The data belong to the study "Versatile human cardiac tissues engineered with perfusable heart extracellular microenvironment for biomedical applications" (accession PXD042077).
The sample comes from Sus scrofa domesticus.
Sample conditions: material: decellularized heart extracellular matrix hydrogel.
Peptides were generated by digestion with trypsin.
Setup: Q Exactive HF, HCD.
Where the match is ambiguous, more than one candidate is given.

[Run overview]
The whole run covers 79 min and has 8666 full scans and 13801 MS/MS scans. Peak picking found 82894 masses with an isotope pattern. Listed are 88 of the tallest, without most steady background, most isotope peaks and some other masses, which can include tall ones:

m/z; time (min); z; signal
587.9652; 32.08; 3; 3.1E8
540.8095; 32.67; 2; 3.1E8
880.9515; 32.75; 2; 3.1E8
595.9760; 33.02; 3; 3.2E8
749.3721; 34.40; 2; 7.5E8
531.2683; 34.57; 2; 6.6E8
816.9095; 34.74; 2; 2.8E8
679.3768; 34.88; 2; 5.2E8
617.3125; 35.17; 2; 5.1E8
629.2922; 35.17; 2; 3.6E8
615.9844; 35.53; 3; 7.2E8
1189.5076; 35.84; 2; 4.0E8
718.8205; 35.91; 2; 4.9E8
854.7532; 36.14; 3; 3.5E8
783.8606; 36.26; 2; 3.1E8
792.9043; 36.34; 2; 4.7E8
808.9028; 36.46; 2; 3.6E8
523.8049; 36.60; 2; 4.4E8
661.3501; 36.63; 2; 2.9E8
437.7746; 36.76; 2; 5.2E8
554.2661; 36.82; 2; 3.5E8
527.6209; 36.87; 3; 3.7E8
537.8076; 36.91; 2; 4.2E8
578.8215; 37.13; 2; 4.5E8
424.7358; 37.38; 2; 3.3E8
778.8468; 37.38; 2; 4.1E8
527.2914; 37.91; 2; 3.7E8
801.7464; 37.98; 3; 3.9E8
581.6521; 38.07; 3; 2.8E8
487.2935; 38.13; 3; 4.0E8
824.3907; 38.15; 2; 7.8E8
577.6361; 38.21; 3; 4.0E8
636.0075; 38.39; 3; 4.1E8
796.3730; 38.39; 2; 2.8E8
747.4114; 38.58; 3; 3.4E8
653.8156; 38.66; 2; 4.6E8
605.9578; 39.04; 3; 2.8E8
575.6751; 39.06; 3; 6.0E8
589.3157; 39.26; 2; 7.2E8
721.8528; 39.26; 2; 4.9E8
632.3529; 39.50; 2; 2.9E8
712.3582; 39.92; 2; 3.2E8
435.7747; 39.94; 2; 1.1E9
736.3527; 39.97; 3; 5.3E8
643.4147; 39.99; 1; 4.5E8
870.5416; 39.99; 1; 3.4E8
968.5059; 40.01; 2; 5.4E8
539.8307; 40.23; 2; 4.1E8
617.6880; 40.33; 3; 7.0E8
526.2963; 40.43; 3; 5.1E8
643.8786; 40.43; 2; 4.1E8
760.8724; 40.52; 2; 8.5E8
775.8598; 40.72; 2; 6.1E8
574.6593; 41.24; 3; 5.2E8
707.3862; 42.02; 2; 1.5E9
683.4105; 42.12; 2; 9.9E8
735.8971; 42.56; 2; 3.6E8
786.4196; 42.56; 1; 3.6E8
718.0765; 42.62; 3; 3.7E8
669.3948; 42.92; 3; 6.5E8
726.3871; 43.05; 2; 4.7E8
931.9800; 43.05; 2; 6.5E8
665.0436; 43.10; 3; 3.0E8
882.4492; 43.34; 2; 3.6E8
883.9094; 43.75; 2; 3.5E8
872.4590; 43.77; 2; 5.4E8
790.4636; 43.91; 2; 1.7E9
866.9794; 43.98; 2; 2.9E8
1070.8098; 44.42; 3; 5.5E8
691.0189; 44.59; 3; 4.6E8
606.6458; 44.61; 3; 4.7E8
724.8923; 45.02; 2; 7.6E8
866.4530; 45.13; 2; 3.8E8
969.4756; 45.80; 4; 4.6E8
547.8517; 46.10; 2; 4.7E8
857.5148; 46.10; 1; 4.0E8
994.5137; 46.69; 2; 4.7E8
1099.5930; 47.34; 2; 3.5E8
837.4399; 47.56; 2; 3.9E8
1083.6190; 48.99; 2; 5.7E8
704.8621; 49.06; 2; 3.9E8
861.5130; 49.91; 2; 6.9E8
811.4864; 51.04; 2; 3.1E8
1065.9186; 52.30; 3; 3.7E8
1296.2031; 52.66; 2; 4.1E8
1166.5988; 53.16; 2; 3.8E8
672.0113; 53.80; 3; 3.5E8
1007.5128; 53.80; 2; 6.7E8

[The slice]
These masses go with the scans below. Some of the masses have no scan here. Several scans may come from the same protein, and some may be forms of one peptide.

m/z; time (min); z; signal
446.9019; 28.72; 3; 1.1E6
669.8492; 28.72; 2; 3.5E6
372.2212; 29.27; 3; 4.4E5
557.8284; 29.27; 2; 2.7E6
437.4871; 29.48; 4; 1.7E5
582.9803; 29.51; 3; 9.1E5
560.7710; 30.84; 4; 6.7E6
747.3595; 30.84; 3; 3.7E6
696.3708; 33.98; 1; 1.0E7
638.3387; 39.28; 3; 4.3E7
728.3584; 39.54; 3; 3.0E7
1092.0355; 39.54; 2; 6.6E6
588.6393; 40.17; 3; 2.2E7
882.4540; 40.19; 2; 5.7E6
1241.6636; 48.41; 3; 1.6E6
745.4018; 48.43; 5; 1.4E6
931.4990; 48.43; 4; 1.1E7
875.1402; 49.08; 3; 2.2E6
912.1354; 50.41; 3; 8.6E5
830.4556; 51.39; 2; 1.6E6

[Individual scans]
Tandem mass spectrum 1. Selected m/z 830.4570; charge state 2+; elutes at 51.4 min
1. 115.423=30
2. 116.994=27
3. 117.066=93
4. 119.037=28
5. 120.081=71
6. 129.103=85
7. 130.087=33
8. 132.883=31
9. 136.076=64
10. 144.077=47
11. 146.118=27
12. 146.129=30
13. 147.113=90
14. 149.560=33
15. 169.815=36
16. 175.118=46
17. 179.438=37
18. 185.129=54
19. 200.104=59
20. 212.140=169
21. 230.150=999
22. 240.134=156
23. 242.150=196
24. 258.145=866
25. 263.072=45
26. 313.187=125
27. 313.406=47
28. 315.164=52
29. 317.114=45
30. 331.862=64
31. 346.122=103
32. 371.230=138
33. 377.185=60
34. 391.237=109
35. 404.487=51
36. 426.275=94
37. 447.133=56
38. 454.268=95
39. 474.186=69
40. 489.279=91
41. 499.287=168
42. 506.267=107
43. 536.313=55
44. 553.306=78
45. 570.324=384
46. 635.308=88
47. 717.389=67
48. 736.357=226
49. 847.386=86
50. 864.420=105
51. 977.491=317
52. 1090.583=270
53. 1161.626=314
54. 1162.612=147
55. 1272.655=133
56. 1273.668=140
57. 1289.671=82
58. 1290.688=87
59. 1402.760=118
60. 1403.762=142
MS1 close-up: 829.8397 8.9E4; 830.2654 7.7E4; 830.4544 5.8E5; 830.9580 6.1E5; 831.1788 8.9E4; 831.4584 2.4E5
Putative peptide: (cam)-SLLQAILQTEDMLK
How sure: 0.75
Annotation: 117.066 -> a1; 129.103 -> y1-H2O; 130.087 -> y1-NH3; 147.113 -> y1; 185.129 -> internal AI; 200.104 -> internal QA; 230.150 -> a2; 240.134 -> b2-H2O; 242.150 -> internal LQ; 258.145 -> b2; 313.187 -> internal LQA; 371.230 -> b3; 391.237 -> y3; 426.275 -> internal LLQA; 474.186 -> internal QTED; 499.287 -> b4; 506.267 -> y4; 553.306 -> b5-NH3; 570.324 -> b5; 635.308 -> y5; 736.357 -> y6; 847.386 -> y7-NH3; 864.420 -> y7; 977.491 -> y8; 1090.583 -> y9; 1161.626 -> y10; 1272.655 -> y11-NH3; 1273.668 -> y11-NH3 13C; 1289.671 -> y11; 1402.760 -> y12; 1403.762 -> y12 13C

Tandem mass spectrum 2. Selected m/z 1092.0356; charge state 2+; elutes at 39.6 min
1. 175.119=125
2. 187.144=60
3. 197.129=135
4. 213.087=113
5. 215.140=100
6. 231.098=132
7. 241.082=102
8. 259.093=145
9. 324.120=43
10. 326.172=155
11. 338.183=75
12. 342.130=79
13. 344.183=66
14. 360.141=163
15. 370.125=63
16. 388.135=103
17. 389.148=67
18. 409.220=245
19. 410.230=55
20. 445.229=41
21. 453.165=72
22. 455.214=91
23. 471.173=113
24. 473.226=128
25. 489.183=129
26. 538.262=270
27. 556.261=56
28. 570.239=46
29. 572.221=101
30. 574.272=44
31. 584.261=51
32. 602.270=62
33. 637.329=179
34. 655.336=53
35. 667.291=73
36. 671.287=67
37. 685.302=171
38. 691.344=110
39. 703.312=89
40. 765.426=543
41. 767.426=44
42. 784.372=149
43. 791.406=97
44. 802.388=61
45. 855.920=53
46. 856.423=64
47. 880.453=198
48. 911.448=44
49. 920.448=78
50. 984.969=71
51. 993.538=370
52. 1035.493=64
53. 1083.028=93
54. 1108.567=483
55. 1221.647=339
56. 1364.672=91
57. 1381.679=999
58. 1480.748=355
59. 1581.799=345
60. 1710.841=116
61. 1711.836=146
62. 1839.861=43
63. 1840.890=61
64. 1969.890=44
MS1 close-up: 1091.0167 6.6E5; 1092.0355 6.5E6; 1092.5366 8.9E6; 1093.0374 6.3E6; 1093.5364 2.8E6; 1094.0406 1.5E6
Putative peptide: LTEEETVC(cam)LDLDKVEAYR
How sure: 0.99
Annotation: 175.119 -> y1; 187.144 -> a2; 197.129 -> b2-H2O; 213.087 -> internal TE-H2O; 215.140 -> b2; 231.098 -> internal TE; 241.082 -> internal EE-H2O; 259.093 -> internal EE; 326.172 -> b3-H2O; 338.183 -> y2; 342.130 -> internal TEE-H2O; 344.183 -> b3; 360.141 -> internal TEE; 370.125 -> internal EEE-H2O; 388.135 -> internal EEE; 389.148 -> internal C(cam)LD; 409.220 -> y3; 445.229 -> a4; 455.214 -> b4-H2O; 473.226 -> b4; 489.183 -> internal TEEE; 538.262 -> y4; 574.272 -> a5; 584.261 -> b5-H2O; 602.270 -> b5; 637.329 -> y5; 685.302 -> b6-H2O; 691.344 -> y11(2+); 703.312 -> b6; 765.426 -> y6; 784.372 -> b7-H2O; 791.406 -> y13(2+); 802.388 -> b7; 855.920 -> y14(2+); 856.423 -> y14(2+) 13C; 880.453 -> y7; 911.448 -> y15-H2O(2+); 920.448 -> y15(2+); 984.969 -> y16(2+); 993.538 -> y8; 1035.493 -> y17(2+); 1083.028 -> prec-H2O(2+); 1108.567 -> y9; 1221.647 -> y10; 1381.679 -> y11; 1480.748 -> y12; 1581.799 -> y13; 1710.841 -> y14; 1711.836 -> y14 13C; 1839.861 -> y15

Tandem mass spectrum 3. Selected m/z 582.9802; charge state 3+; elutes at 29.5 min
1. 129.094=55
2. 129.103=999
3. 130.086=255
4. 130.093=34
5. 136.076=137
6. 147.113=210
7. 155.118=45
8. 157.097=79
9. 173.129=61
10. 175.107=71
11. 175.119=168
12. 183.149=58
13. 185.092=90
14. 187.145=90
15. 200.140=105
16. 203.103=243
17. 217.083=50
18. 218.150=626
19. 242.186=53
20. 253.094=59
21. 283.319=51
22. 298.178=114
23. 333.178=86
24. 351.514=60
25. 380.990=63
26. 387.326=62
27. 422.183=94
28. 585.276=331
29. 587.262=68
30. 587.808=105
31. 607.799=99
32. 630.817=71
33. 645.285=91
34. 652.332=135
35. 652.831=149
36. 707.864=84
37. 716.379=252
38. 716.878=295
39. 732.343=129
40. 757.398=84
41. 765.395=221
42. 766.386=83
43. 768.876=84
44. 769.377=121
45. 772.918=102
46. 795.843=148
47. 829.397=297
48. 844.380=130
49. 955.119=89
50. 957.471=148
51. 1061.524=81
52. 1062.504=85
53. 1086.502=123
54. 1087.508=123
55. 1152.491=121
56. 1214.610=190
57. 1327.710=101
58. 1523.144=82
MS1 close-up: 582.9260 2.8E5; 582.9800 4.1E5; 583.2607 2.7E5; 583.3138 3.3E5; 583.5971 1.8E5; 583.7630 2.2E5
Putative peptide: TTIKELSLQREDDAK
How sure: 0.99
Annotation: 129.103 -> y1-H2O; 130.086 -> y1-NH3; 147.113 -> y1; 175.107 -> a2; 185.092 -> b2-H2O; 200.140 -> y2-H2O; 203.103 -> b2; 218.150 -> y2; 298.178 -> b3-H2O; 333.178 -> y3; 587.808 -> y10(2+); 652.332 -> y11(2+); 652.831 -> y11(2+) 13C; 707.864 -> y12-NH3(2+); 716.379 -> y12(2+); 716.878 -> y12(2+) 13C; 765.395 -> b13(2+); 772.918 -> y13(2+); 844.380 -> y7-NH3; 957.471 -> y8-NH3; 1061.524 -> y9

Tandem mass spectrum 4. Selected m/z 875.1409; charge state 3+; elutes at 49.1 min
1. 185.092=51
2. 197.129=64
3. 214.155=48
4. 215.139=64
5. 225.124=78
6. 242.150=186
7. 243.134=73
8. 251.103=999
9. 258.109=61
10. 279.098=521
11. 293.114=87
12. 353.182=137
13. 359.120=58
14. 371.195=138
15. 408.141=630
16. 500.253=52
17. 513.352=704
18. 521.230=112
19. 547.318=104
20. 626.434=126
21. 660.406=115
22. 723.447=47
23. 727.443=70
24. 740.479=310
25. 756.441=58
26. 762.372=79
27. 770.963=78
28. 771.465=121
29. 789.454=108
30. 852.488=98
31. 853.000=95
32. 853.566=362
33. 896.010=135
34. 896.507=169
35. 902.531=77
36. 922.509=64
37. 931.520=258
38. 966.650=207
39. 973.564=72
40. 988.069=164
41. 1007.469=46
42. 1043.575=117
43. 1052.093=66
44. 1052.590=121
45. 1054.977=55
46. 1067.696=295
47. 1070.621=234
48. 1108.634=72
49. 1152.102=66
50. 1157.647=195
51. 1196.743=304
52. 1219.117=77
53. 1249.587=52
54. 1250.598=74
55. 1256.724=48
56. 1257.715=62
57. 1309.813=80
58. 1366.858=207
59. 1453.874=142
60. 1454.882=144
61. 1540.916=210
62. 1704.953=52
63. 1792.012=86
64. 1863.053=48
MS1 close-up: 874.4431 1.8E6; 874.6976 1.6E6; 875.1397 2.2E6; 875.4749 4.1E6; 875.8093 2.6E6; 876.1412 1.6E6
Putative peptide: DYELQLASYSSGLETLLNIPIKR
How sure: 0.99
Annotation: 197.129 -> internal TL-H2O; 214.155 -> internal LQ-CO; 215.139 -> internal TL; 225.124 -> internal EL-H2O; 242.150 -> internal LQ; 243.134 -> internal EL; 251.103 -> a2; 279.098 -> b2; 293.114 -> internal YE; 353.182 -> internal ELQ-H2O; 371.195 -> internal ELQ; 408.141 -> b3; 513.352 -> y4; 521.230 -> b4; 626.434 -> y5; 723.447 -> y6-NH3; 727.443 -> y13(2+); 740.479 -> y6; 762.372 -> b6; 770.963 -> y14(2+); 771.465 -> y14(2+) 13C; 852.488 -> y15(2+); 853.566 -> y7; 896.010 -> y16(2+); 896.507 -> y16(2+) 13C; 922.509 -> y17-H2O(2+); 931.520 -> y17(2+); 966.650 -> y8; 988.069 -> y18(2+); 1043.575 -> y19-NH3(2+); 1052.093 -> y19(2+); 1052.590 -> y19(2+) 13C; 1067.696 -> y9; 1108.634 -> y20(2+); 1196.743 -> y10; 1309.813 -> y11; 1366.858 -> y12; 1453.874 -> y13; 1454.882 -> y13 13C; 1540.916 -> y14

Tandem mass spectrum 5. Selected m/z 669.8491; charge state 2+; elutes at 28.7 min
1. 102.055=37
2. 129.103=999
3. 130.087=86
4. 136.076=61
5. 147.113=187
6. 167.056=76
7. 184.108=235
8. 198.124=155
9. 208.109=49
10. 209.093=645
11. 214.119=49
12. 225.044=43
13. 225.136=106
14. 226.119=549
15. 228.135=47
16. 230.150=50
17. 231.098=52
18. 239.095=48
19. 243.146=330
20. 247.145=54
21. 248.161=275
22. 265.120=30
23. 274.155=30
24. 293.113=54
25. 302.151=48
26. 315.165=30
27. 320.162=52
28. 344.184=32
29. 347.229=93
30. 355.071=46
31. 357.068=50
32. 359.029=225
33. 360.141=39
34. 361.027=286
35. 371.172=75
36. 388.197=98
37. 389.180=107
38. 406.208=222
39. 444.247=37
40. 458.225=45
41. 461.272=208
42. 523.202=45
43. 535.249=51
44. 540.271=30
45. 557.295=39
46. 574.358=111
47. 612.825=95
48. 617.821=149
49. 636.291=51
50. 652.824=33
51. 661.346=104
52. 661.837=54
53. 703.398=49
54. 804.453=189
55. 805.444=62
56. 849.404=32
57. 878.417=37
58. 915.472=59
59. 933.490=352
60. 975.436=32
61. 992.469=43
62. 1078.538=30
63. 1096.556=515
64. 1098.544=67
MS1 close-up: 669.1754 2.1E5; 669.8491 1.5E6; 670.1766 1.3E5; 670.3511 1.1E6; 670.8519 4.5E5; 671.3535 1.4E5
Putative peptide: NKYETEINVTK
How sure: 0.99
Annotation: 102.055 -> Imm-E; 129.103 -> y1-H2O; 130.087 -> y1-NH3; 136.076 -> Imm-Y; 147.113 -> y1; 214.119 -> internal NV; 225.136 -> b2-H2O; 226.119 -> b2-NH3; 228.135 -> internal IN; 230.150 -> y2-H2O; 231.098 -> internal ET; 243.146 -> b2; 248.161 -> y2; 265.120 -> internal YE-CO; 293.113 -> internal YE; 315.165 -> internal NVT; 344.184 -> internal TEI; 347.229 -> y3; 360.141 -> internal ETE; 388.197 -> b3-H2O; 389.180 -> b3-NH3; 406.208 -> b3; 444.247 -> y4-NH3; 458.225 -> internal TEIN; 461.272 -> y4; 523.202 -> internal YETE; 535.249 -> b4; 540.271 -> y9-NH3(2+); 574.358 -> y5; 612.825 -> y10(2+); 636.291 -> b5; 703.398 -> y6; 804.453 -> y7; 878.417 -> b7; 915.472 -> y8-H2O; 933.490 -> y8; 975.436 -> b8-NH3; 992.469 -> b8; 1078.538 -> y9-H2O; 1096.556 -> y9

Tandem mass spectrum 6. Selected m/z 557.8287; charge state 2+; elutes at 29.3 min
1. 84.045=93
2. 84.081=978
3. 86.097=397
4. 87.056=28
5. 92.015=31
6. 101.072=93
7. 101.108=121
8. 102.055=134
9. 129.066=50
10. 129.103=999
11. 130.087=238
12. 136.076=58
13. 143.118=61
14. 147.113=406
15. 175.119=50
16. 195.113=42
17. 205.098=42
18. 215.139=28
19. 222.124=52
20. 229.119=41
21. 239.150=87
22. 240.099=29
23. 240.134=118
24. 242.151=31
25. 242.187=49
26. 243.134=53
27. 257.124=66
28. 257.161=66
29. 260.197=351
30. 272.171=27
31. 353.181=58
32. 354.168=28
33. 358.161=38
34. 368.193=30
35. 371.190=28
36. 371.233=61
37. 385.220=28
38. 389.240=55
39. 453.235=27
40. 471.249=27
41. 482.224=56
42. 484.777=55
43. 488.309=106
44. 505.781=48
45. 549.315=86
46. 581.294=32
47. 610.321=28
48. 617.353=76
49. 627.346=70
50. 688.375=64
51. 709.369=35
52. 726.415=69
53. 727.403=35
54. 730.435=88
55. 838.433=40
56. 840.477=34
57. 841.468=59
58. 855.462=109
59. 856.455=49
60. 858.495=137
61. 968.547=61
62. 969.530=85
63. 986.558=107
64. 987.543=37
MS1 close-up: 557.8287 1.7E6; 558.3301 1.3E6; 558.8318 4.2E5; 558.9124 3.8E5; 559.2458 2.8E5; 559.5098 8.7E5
Putative peptide: KQQLEVELK
How sure: 0.99
Annotation: 84.045 -> Imm-E-H2O; 84.081 -> Imm-K-NH3; 86.097 -> Imm-L/I; 101.072 -> Imm-Q; 101.108 -> a1; 102.055 -> Imm-E; 129.103 -> y1-H2O; 130.087 -> y1-NH3; 147.113 -> y1; 215.139 -> internal LE-CO; 229.119 -> internal EV; 239.150 -> b2-H2O; 240.134 -> b2-NH3; 242.151 -> internal QL; 242.187 -> y2-H2O; 243.134 -> internal LE; 257.124 -> internal QQ; 257.161 -> b2; 260.197 -> y2; 358.161 -> internal EVE; 368.193 -> b3-NH3; 371.233 -> y3-H2O; 385.220 -> b3; 389.240 -> y3; 471.249 -> internal LEVE; 484.777 -> b8(2+); 488.309 -> y4; 549.315 -> prec-NH3(2+); 610.321 -> b5-NH3; 617.353 -> y5; 627.346 -> b5; 726.415 -> b6; 730.435 -> y6; 838.433 -> b7-NH3; 840.477 -> y7-H2O; 841.468 -> y7-NH3; 855.462 -> b7; 858.495 -> y7; 968.547 -> b8; 969.530 -> y8-NH3; 986.558 -> y8

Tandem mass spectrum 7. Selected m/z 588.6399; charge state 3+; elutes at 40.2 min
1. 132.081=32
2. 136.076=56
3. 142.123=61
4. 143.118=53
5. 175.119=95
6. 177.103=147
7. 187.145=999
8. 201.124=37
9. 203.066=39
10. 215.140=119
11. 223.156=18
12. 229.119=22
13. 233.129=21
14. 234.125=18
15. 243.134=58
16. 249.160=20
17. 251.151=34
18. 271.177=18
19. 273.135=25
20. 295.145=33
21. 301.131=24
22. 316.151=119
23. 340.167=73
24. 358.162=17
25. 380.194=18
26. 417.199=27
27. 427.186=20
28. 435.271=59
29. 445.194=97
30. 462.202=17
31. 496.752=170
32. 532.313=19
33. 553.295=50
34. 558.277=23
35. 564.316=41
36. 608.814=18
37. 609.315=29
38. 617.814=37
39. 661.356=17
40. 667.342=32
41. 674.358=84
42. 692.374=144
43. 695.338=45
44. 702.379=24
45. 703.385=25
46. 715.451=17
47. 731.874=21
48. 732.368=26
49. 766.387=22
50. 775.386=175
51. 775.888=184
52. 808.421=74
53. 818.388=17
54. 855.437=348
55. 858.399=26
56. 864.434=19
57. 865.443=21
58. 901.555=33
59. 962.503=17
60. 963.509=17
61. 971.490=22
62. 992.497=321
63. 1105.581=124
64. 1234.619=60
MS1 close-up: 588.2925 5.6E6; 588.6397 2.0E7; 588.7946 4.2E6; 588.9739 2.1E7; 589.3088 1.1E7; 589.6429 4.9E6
Putative peptide: TISDLELHYQEFIR
How sure: 0.99
Annotation: 136.076 -> Imm-Y; 175.119 -> y1; 187.145 -> a2; 201.124 -> internal IS; 203.066 -> internal SD; 215.140 -> b2; 223.156 -> internal LH-CO; 229.119 -> internal DL; 243.134 -> internal LE; 251.151 -> internal LH; 271.177 -> y2-NH3; 273.135 -> internal HY-CO; 301.131 -> internal HY; 316.151 -> internal ISD; 358.162 -> internal DLE; 380.194 -> internal ELH; 417.199 -> b4; 435.271 -> y3; 445.194 -> internal SDLE; 496.752 -> y7(2+); 553.295 -> y8(2+); 564.316 -> y4; 608.814 -> y9-H2O(2+); 617.814 -> y9(2+); 674.358 -> y10(2+); 692.374 -> y5; 731.874 -> y11(2+); 766.387 -> y12-H2O(2+); 775.386 -> y12(2+); 775.888 -> y12(2+) 13C; 855.437 -> y6; 992.497 -> y7; 1105.581 -> y8; 1234.619 -> y9

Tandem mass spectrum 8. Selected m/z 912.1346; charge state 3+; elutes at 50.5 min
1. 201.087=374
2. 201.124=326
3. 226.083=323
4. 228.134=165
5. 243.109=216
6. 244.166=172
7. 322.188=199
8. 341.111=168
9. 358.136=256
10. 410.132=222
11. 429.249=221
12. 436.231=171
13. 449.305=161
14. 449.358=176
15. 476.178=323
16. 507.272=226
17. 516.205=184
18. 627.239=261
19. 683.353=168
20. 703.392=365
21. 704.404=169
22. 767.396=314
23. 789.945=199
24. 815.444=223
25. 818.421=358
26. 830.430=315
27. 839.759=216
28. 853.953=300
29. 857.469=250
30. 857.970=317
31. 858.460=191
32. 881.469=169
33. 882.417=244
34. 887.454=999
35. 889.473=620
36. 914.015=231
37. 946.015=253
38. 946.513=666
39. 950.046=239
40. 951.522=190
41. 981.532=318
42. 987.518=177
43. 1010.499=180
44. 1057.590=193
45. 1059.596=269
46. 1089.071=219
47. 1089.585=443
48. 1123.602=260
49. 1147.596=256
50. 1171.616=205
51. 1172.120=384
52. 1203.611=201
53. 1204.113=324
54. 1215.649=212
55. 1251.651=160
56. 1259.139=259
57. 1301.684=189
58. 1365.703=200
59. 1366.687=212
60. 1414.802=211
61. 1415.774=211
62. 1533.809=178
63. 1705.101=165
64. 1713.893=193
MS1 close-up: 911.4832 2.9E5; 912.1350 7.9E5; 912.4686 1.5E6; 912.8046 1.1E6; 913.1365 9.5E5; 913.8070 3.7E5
Putative peptide: SIQNDSQAIAEVLNQLKDM(ox)LANFR
How sure: 0.99
Annotation: 201.124 -> b2; 322.188 -> y2; 358.136 -> internal QND; 436.231 -> y3; 507.272 -> y4; 683.353 -> y11(2+); 703.392 -> y6-CH4SO; 767.396 -> y6; 818.421 -> y7-CH4SO; 853.953 -> y14(2+); 857.469 -> y15-CH4SO(2+); 857.970 -> y15-CH4SO(2+) 13C; 882.417 -> y7; 889.473 -> y15(2+); 914.015 -> y16-CH4SO(2+); 946.015 -> y16(2+); 946.513 -> y8-CH4SO; 981.532 -> y17(2+); 1010.499 -> y8; 1059.596 -> y9-CH4SO; 1089.071 -> y19(2+); 1123.602 -> y9; 1171.616 -> y21-CH4SO(2+); 1172.120 -> y21-CH4SO(2+) 13C; 1203.611 -> y21(2+); 1204.113 -> y21(2+) 13C; 1251.651 -> y10; 1259.139 -> y22-NH3(2+); 1365.703 -> y11

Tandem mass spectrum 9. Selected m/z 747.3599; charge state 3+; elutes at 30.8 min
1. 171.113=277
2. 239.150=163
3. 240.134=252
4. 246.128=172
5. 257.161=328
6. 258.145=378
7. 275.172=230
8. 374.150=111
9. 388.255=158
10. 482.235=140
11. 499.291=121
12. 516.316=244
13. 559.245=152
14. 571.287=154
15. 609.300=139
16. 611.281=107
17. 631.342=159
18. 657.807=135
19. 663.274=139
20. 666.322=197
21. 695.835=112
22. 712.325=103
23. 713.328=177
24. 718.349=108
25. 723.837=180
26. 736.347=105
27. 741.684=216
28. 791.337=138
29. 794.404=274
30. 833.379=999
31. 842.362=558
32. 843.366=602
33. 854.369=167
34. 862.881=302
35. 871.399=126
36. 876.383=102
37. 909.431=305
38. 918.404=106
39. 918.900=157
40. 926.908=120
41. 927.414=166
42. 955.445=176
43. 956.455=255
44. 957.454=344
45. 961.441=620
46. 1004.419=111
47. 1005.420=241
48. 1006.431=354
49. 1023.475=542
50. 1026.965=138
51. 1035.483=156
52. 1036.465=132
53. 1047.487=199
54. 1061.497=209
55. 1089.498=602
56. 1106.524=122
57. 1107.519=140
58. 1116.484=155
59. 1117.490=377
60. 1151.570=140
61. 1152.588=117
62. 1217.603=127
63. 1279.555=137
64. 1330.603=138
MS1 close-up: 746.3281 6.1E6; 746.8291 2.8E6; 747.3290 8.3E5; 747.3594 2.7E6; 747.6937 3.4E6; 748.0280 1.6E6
Putative peptide: AVEDRFDQQKNDYDQLQK
How sure: 0.99
Annotation: 171.113 -> b2; 257.161 -> y2-H2O; 258.145 -> y2-NH3; 275.172 -> y2; 388.255 -> y3; 499.291 -> y4-NH3; 516.316 -> y4; 571.287 -> b5; 609.300 -> b10(2+); 631.342 -> y5; 657.807 -> b11-NH3(2+); 666.322 -> b11(2+); 695.835 -> y11-NH3(2+); 718.349 -> b6; 723.837 -> b12(2+); 741.684 -> prec-NH3(3+); 794.404 -> y6; 833.379 -> b7; 854.369 -> b14-NH3(2+); 862.881 -> b14(2+); 909.431 -> y7; 918.404 -> b15-NH3(2+); 918.900 -> b15-NH3(2+) 13C; 926.908 -> b15(2+); 927.414 -> b15(2+) 13C; 961.441 -> b8; 1023.475 -> y8; 1026.965 -> y16-NH3(2+); 1035.483 -> y16(2+); 1047.487 -> b17(2+); 1061.497 -> a9; 1089.498 -> b9; 1151.570 -> y9; 1217.603 -> b10

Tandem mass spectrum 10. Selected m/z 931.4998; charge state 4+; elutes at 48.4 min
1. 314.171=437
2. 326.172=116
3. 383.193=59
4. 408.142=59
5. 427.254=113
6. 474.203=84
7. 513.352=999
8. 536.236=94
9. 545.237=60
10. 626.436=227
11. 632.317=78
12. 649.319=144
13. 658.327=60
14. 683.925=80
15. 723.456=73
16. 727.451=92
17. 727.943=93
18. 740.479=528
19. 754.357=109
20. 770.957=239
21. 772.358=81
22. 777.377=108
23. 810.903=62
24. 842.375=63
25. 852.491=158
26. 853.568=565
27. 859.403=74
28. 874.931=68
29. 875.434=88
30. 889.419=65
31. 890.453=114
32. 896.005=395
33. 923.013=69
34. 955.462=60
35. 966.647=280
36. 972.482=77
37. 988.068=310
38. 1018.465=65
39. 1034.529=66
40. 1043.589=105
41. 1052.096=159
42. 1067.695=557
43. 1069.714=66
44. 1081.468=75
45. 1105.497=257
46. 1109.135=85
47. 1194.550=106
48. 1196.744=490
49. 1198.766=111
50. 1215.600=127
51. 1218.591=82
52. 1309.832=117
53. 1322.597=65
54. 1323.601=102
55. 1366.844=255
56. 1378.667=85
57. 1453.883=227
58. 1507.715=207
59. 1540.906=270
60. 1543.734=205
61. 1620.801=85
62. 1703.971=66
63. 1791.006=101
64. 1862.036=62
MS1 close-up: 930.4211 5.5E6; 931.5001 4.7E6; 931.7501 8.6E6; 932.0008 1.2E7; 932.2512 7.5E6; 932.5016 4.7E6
Compared with scan 4, the neutral mass is about 1099.57 Da heavier. Recurring here: scan 4's y12, y13, y14, y14(2+), y15(2+), y16(2+), y18(2+) and y19(2+). Shifted by that mass: scan 4's b2 to 1378.667 (b12 here), b3 to 1507.715 (b13 here), b4 to 1620.801 (b14 here).
Putative peptide: IAELC(cam)ANSIKDYELQLASYSSGLETLLNIPIKR
How sure: 0.99
Annotation: 314.171 -> b3; 408.142 -> internal DYE; 427.254 -> b4; 474.203 -> internal AELC(cam); 513.352 -> y4; 536.236 -> internal KDYE; 626.436 -> y5; 658.327 -> b6; 683.925 -> y12(2+); 723.456 -> y6-NH3; 740.479 -> y6; 754.357 -> b13(2+); 770.957 -> y14(2+); 810.903 -> b14(2+); 842.375 -> b8-NH3; 852.491 -> y15(2+); 853.568 -> y7; 859.403 -> b8; 874.931 -> b15(2+); 875.434 -> b15(2+) 13C; 896.005 -> y16(2+); 923.013 -> y17-NH3(2+); 955.462 -> b9-NH3; 966.647 -> y8; 972.482 -> b9; 988.068 -> y18(2+); 1043.589 -> y19-NH3(2+); 1052.096 -> y19(2+); 1067.695 -> y9; 1196.744 -> y10; 1215.600 -> b11; 1309.832 -> y11; 1366.844 -> y12; 1378.667 -> b12; 1453.883 -> y13; 1507.715 -> b13; 1540.906 -> y14; 1620.801 -> b14; 1703.971 -> y15; 1791.006 -> y16; 1862.036 -> y17
Probable second peptide in the scan: VTPNC(cam)GSTSFVVPDLISEQEYFFR, 3+, precursor 931.45. Ions: 632.317 -> y4; 889.419 -> y6; 1018.465 -> y7; 1105.497 -> y8

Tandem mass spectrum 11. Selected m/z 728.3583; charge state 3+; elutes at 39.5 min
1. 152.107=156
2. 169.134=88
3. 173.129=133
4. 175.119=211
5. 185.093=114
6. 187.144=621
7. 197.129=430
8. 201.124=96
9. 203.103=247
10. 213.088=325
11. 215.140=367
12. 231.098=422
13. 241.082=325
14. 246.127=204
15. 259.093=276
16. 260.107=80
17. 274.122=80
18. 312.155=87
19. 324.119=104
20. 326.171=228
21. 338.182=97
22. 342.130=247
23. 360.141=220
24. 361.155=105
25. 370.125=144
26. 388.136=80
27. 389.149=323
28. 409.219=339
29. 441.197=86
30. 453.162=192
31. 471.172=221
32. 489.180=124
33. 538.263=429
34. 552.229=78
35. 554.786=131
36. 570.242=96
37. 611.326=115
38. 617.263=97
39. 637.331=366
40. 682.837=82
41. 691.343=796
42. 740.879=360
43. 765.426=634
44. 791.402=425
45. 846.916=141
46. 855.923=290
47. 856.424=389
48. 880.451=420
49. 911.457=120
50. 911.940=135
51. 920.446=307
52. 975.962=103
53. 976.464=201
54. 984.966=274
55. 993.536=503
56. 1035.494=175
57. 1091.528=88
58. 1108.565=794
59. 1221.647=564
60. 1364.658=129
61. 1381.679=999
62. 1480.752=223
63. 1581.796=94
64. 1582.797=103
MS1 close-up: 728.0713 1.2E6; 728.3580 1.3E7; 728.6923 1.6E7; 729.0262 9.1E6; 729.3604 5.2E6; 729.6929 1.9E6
Same neutral mass as scan 2, in a different charge state and at about the same time. Shared peaks include that scan's y11(2+), y12, y13, y13(2+), y14(2+), y15(2+), y16(2+) and y17(2+).
Putative peptide: LTEEETVC(cam)LDLDKVEAYR
How sure: 0.99
Annotation: 173.129 -> internal TV-CO; 175.119 -> y1; 187.144 -> a2; 197.129 -> b2-H2O; 201.124 -> internal TV; 203.103 -> internal TE-CO; 213.088 -> internal TE-H2O; 215.140 -> b2; 231.098 -> internal TE; 241.082 -> internal EE-H2O; 246.127 -> internal C(cam)L-CO; 259.093 -> internal EE; 260.107 -> internal VC(cam); 274.122 -> internal C(cam)L; 326.171 -> b3-H2O; 338.182 -> y2; 342.130 -> internal TEE-H2O; 360.141 -> internal TEE; 361.155 -> internal TVC(cam); 370.125 -> internal EEE-H2O; 388.136 -> internal EEE; 389.149 -> internal C(cam)LD; 409.219 -> y3; 489.180 -> internal TEEE; 538.263 -> y4; 554.786 -> y9(2+); 611.326 -> y10(2+); 637.331 -> y5; 682.837 -> y11-NH3(2+); 691.343 -> y11(2+); 740.879 -> y12(2+); 765.426 -> y6; 791.402 -> y13(2+); 846.916 -> y14-H2O(2+); 855.923 -> y14(2+); 856.424 -> y14(2+) 13C; 880.451 -> y7; 911.940 -> y15-NH3(2+); 920.446 -> y15(2+); 975.962 -> y16-H2O(2+); 976.464 -> y16-H2O(2+) 13C; 984.966 -> y16(2+); 993.536 -> y8; 1035.494 -> y17(2+); 1091.528 -> y9-NH3; 1108.565 -> y9; 1221.647 -> y10; 1364.658 -> y11-NH3; 1381.679 -> y11; 1480.752 -> y12; 1581.796 -> y13; 1582.797 -> y13 13C

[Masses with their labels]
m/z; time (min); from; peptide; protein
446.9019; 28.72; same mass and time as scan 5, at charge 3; NKYETEINVTK; DSP
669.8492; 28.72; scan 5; NKYETEINVTK; DSP
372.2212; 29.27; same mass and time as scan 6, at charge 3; KQQLEVELK; DSP
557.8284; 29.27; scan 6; KQQLEVELK; DSP
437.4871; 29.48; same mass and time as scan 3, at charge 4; TTIKELSLQREDDAK; DSP
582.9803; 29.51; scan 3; TTIKELSLQREDDAK; DSP
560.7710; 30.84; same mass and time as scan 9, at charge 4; AVEDRFDQQKNDYDQLQK; DSP
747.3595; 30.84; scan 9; AVEDRFDQQKNDYDQLQK; DSP
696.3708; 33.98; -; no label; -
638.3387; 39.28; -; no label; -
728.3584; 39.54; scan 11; LTEEETVC(cam)LDLDKVEAYR; DSP
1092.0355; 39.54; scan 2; LTEEETVC(cam)LDLDKVEAYR; DSP
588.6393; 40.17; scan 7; TISDLELHYQEFIR; DSP
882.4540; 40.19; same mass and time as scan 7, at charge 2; TISDLELHYQEFIR; DSP
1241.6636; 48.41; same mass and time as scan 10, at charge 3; IAELC(cam)ANSIKDYELQLASYSSGLETLLNIPIKR; DSP
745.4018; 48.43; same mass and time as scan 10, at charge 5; IAELC(cam)ANSIKDYELQLASYSSGLETLLNIPIKR; DSP
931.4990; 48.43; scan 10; IAELC(cam)ANSIKDYELQLASYSSGLETLLNIPIKR; DSP
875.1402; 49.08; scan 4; DYELQLASYSSGLETLLNIPIKR; DSP
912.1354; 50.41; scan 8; SIQNDSQAIAEVLNQLKDM(ox)LANFR; DSP
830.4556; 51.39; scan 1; (cam)-SLLQAILQTEDMLK (uncertain); DSP, if the peptide is right

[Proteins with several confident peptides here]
- Scans 2, 3, 4, 5, 6, 7, 8, 9, 10 and 11: 9 peptides of Desmoplakin (DSP, A0A8D1A3U5). These scans cover residues 588-601, 720-743, 800-817, 959-991, 1136-1153, 1217-1242 and 1297-1305 of its 2883 residues. Scan 1 may belong here too.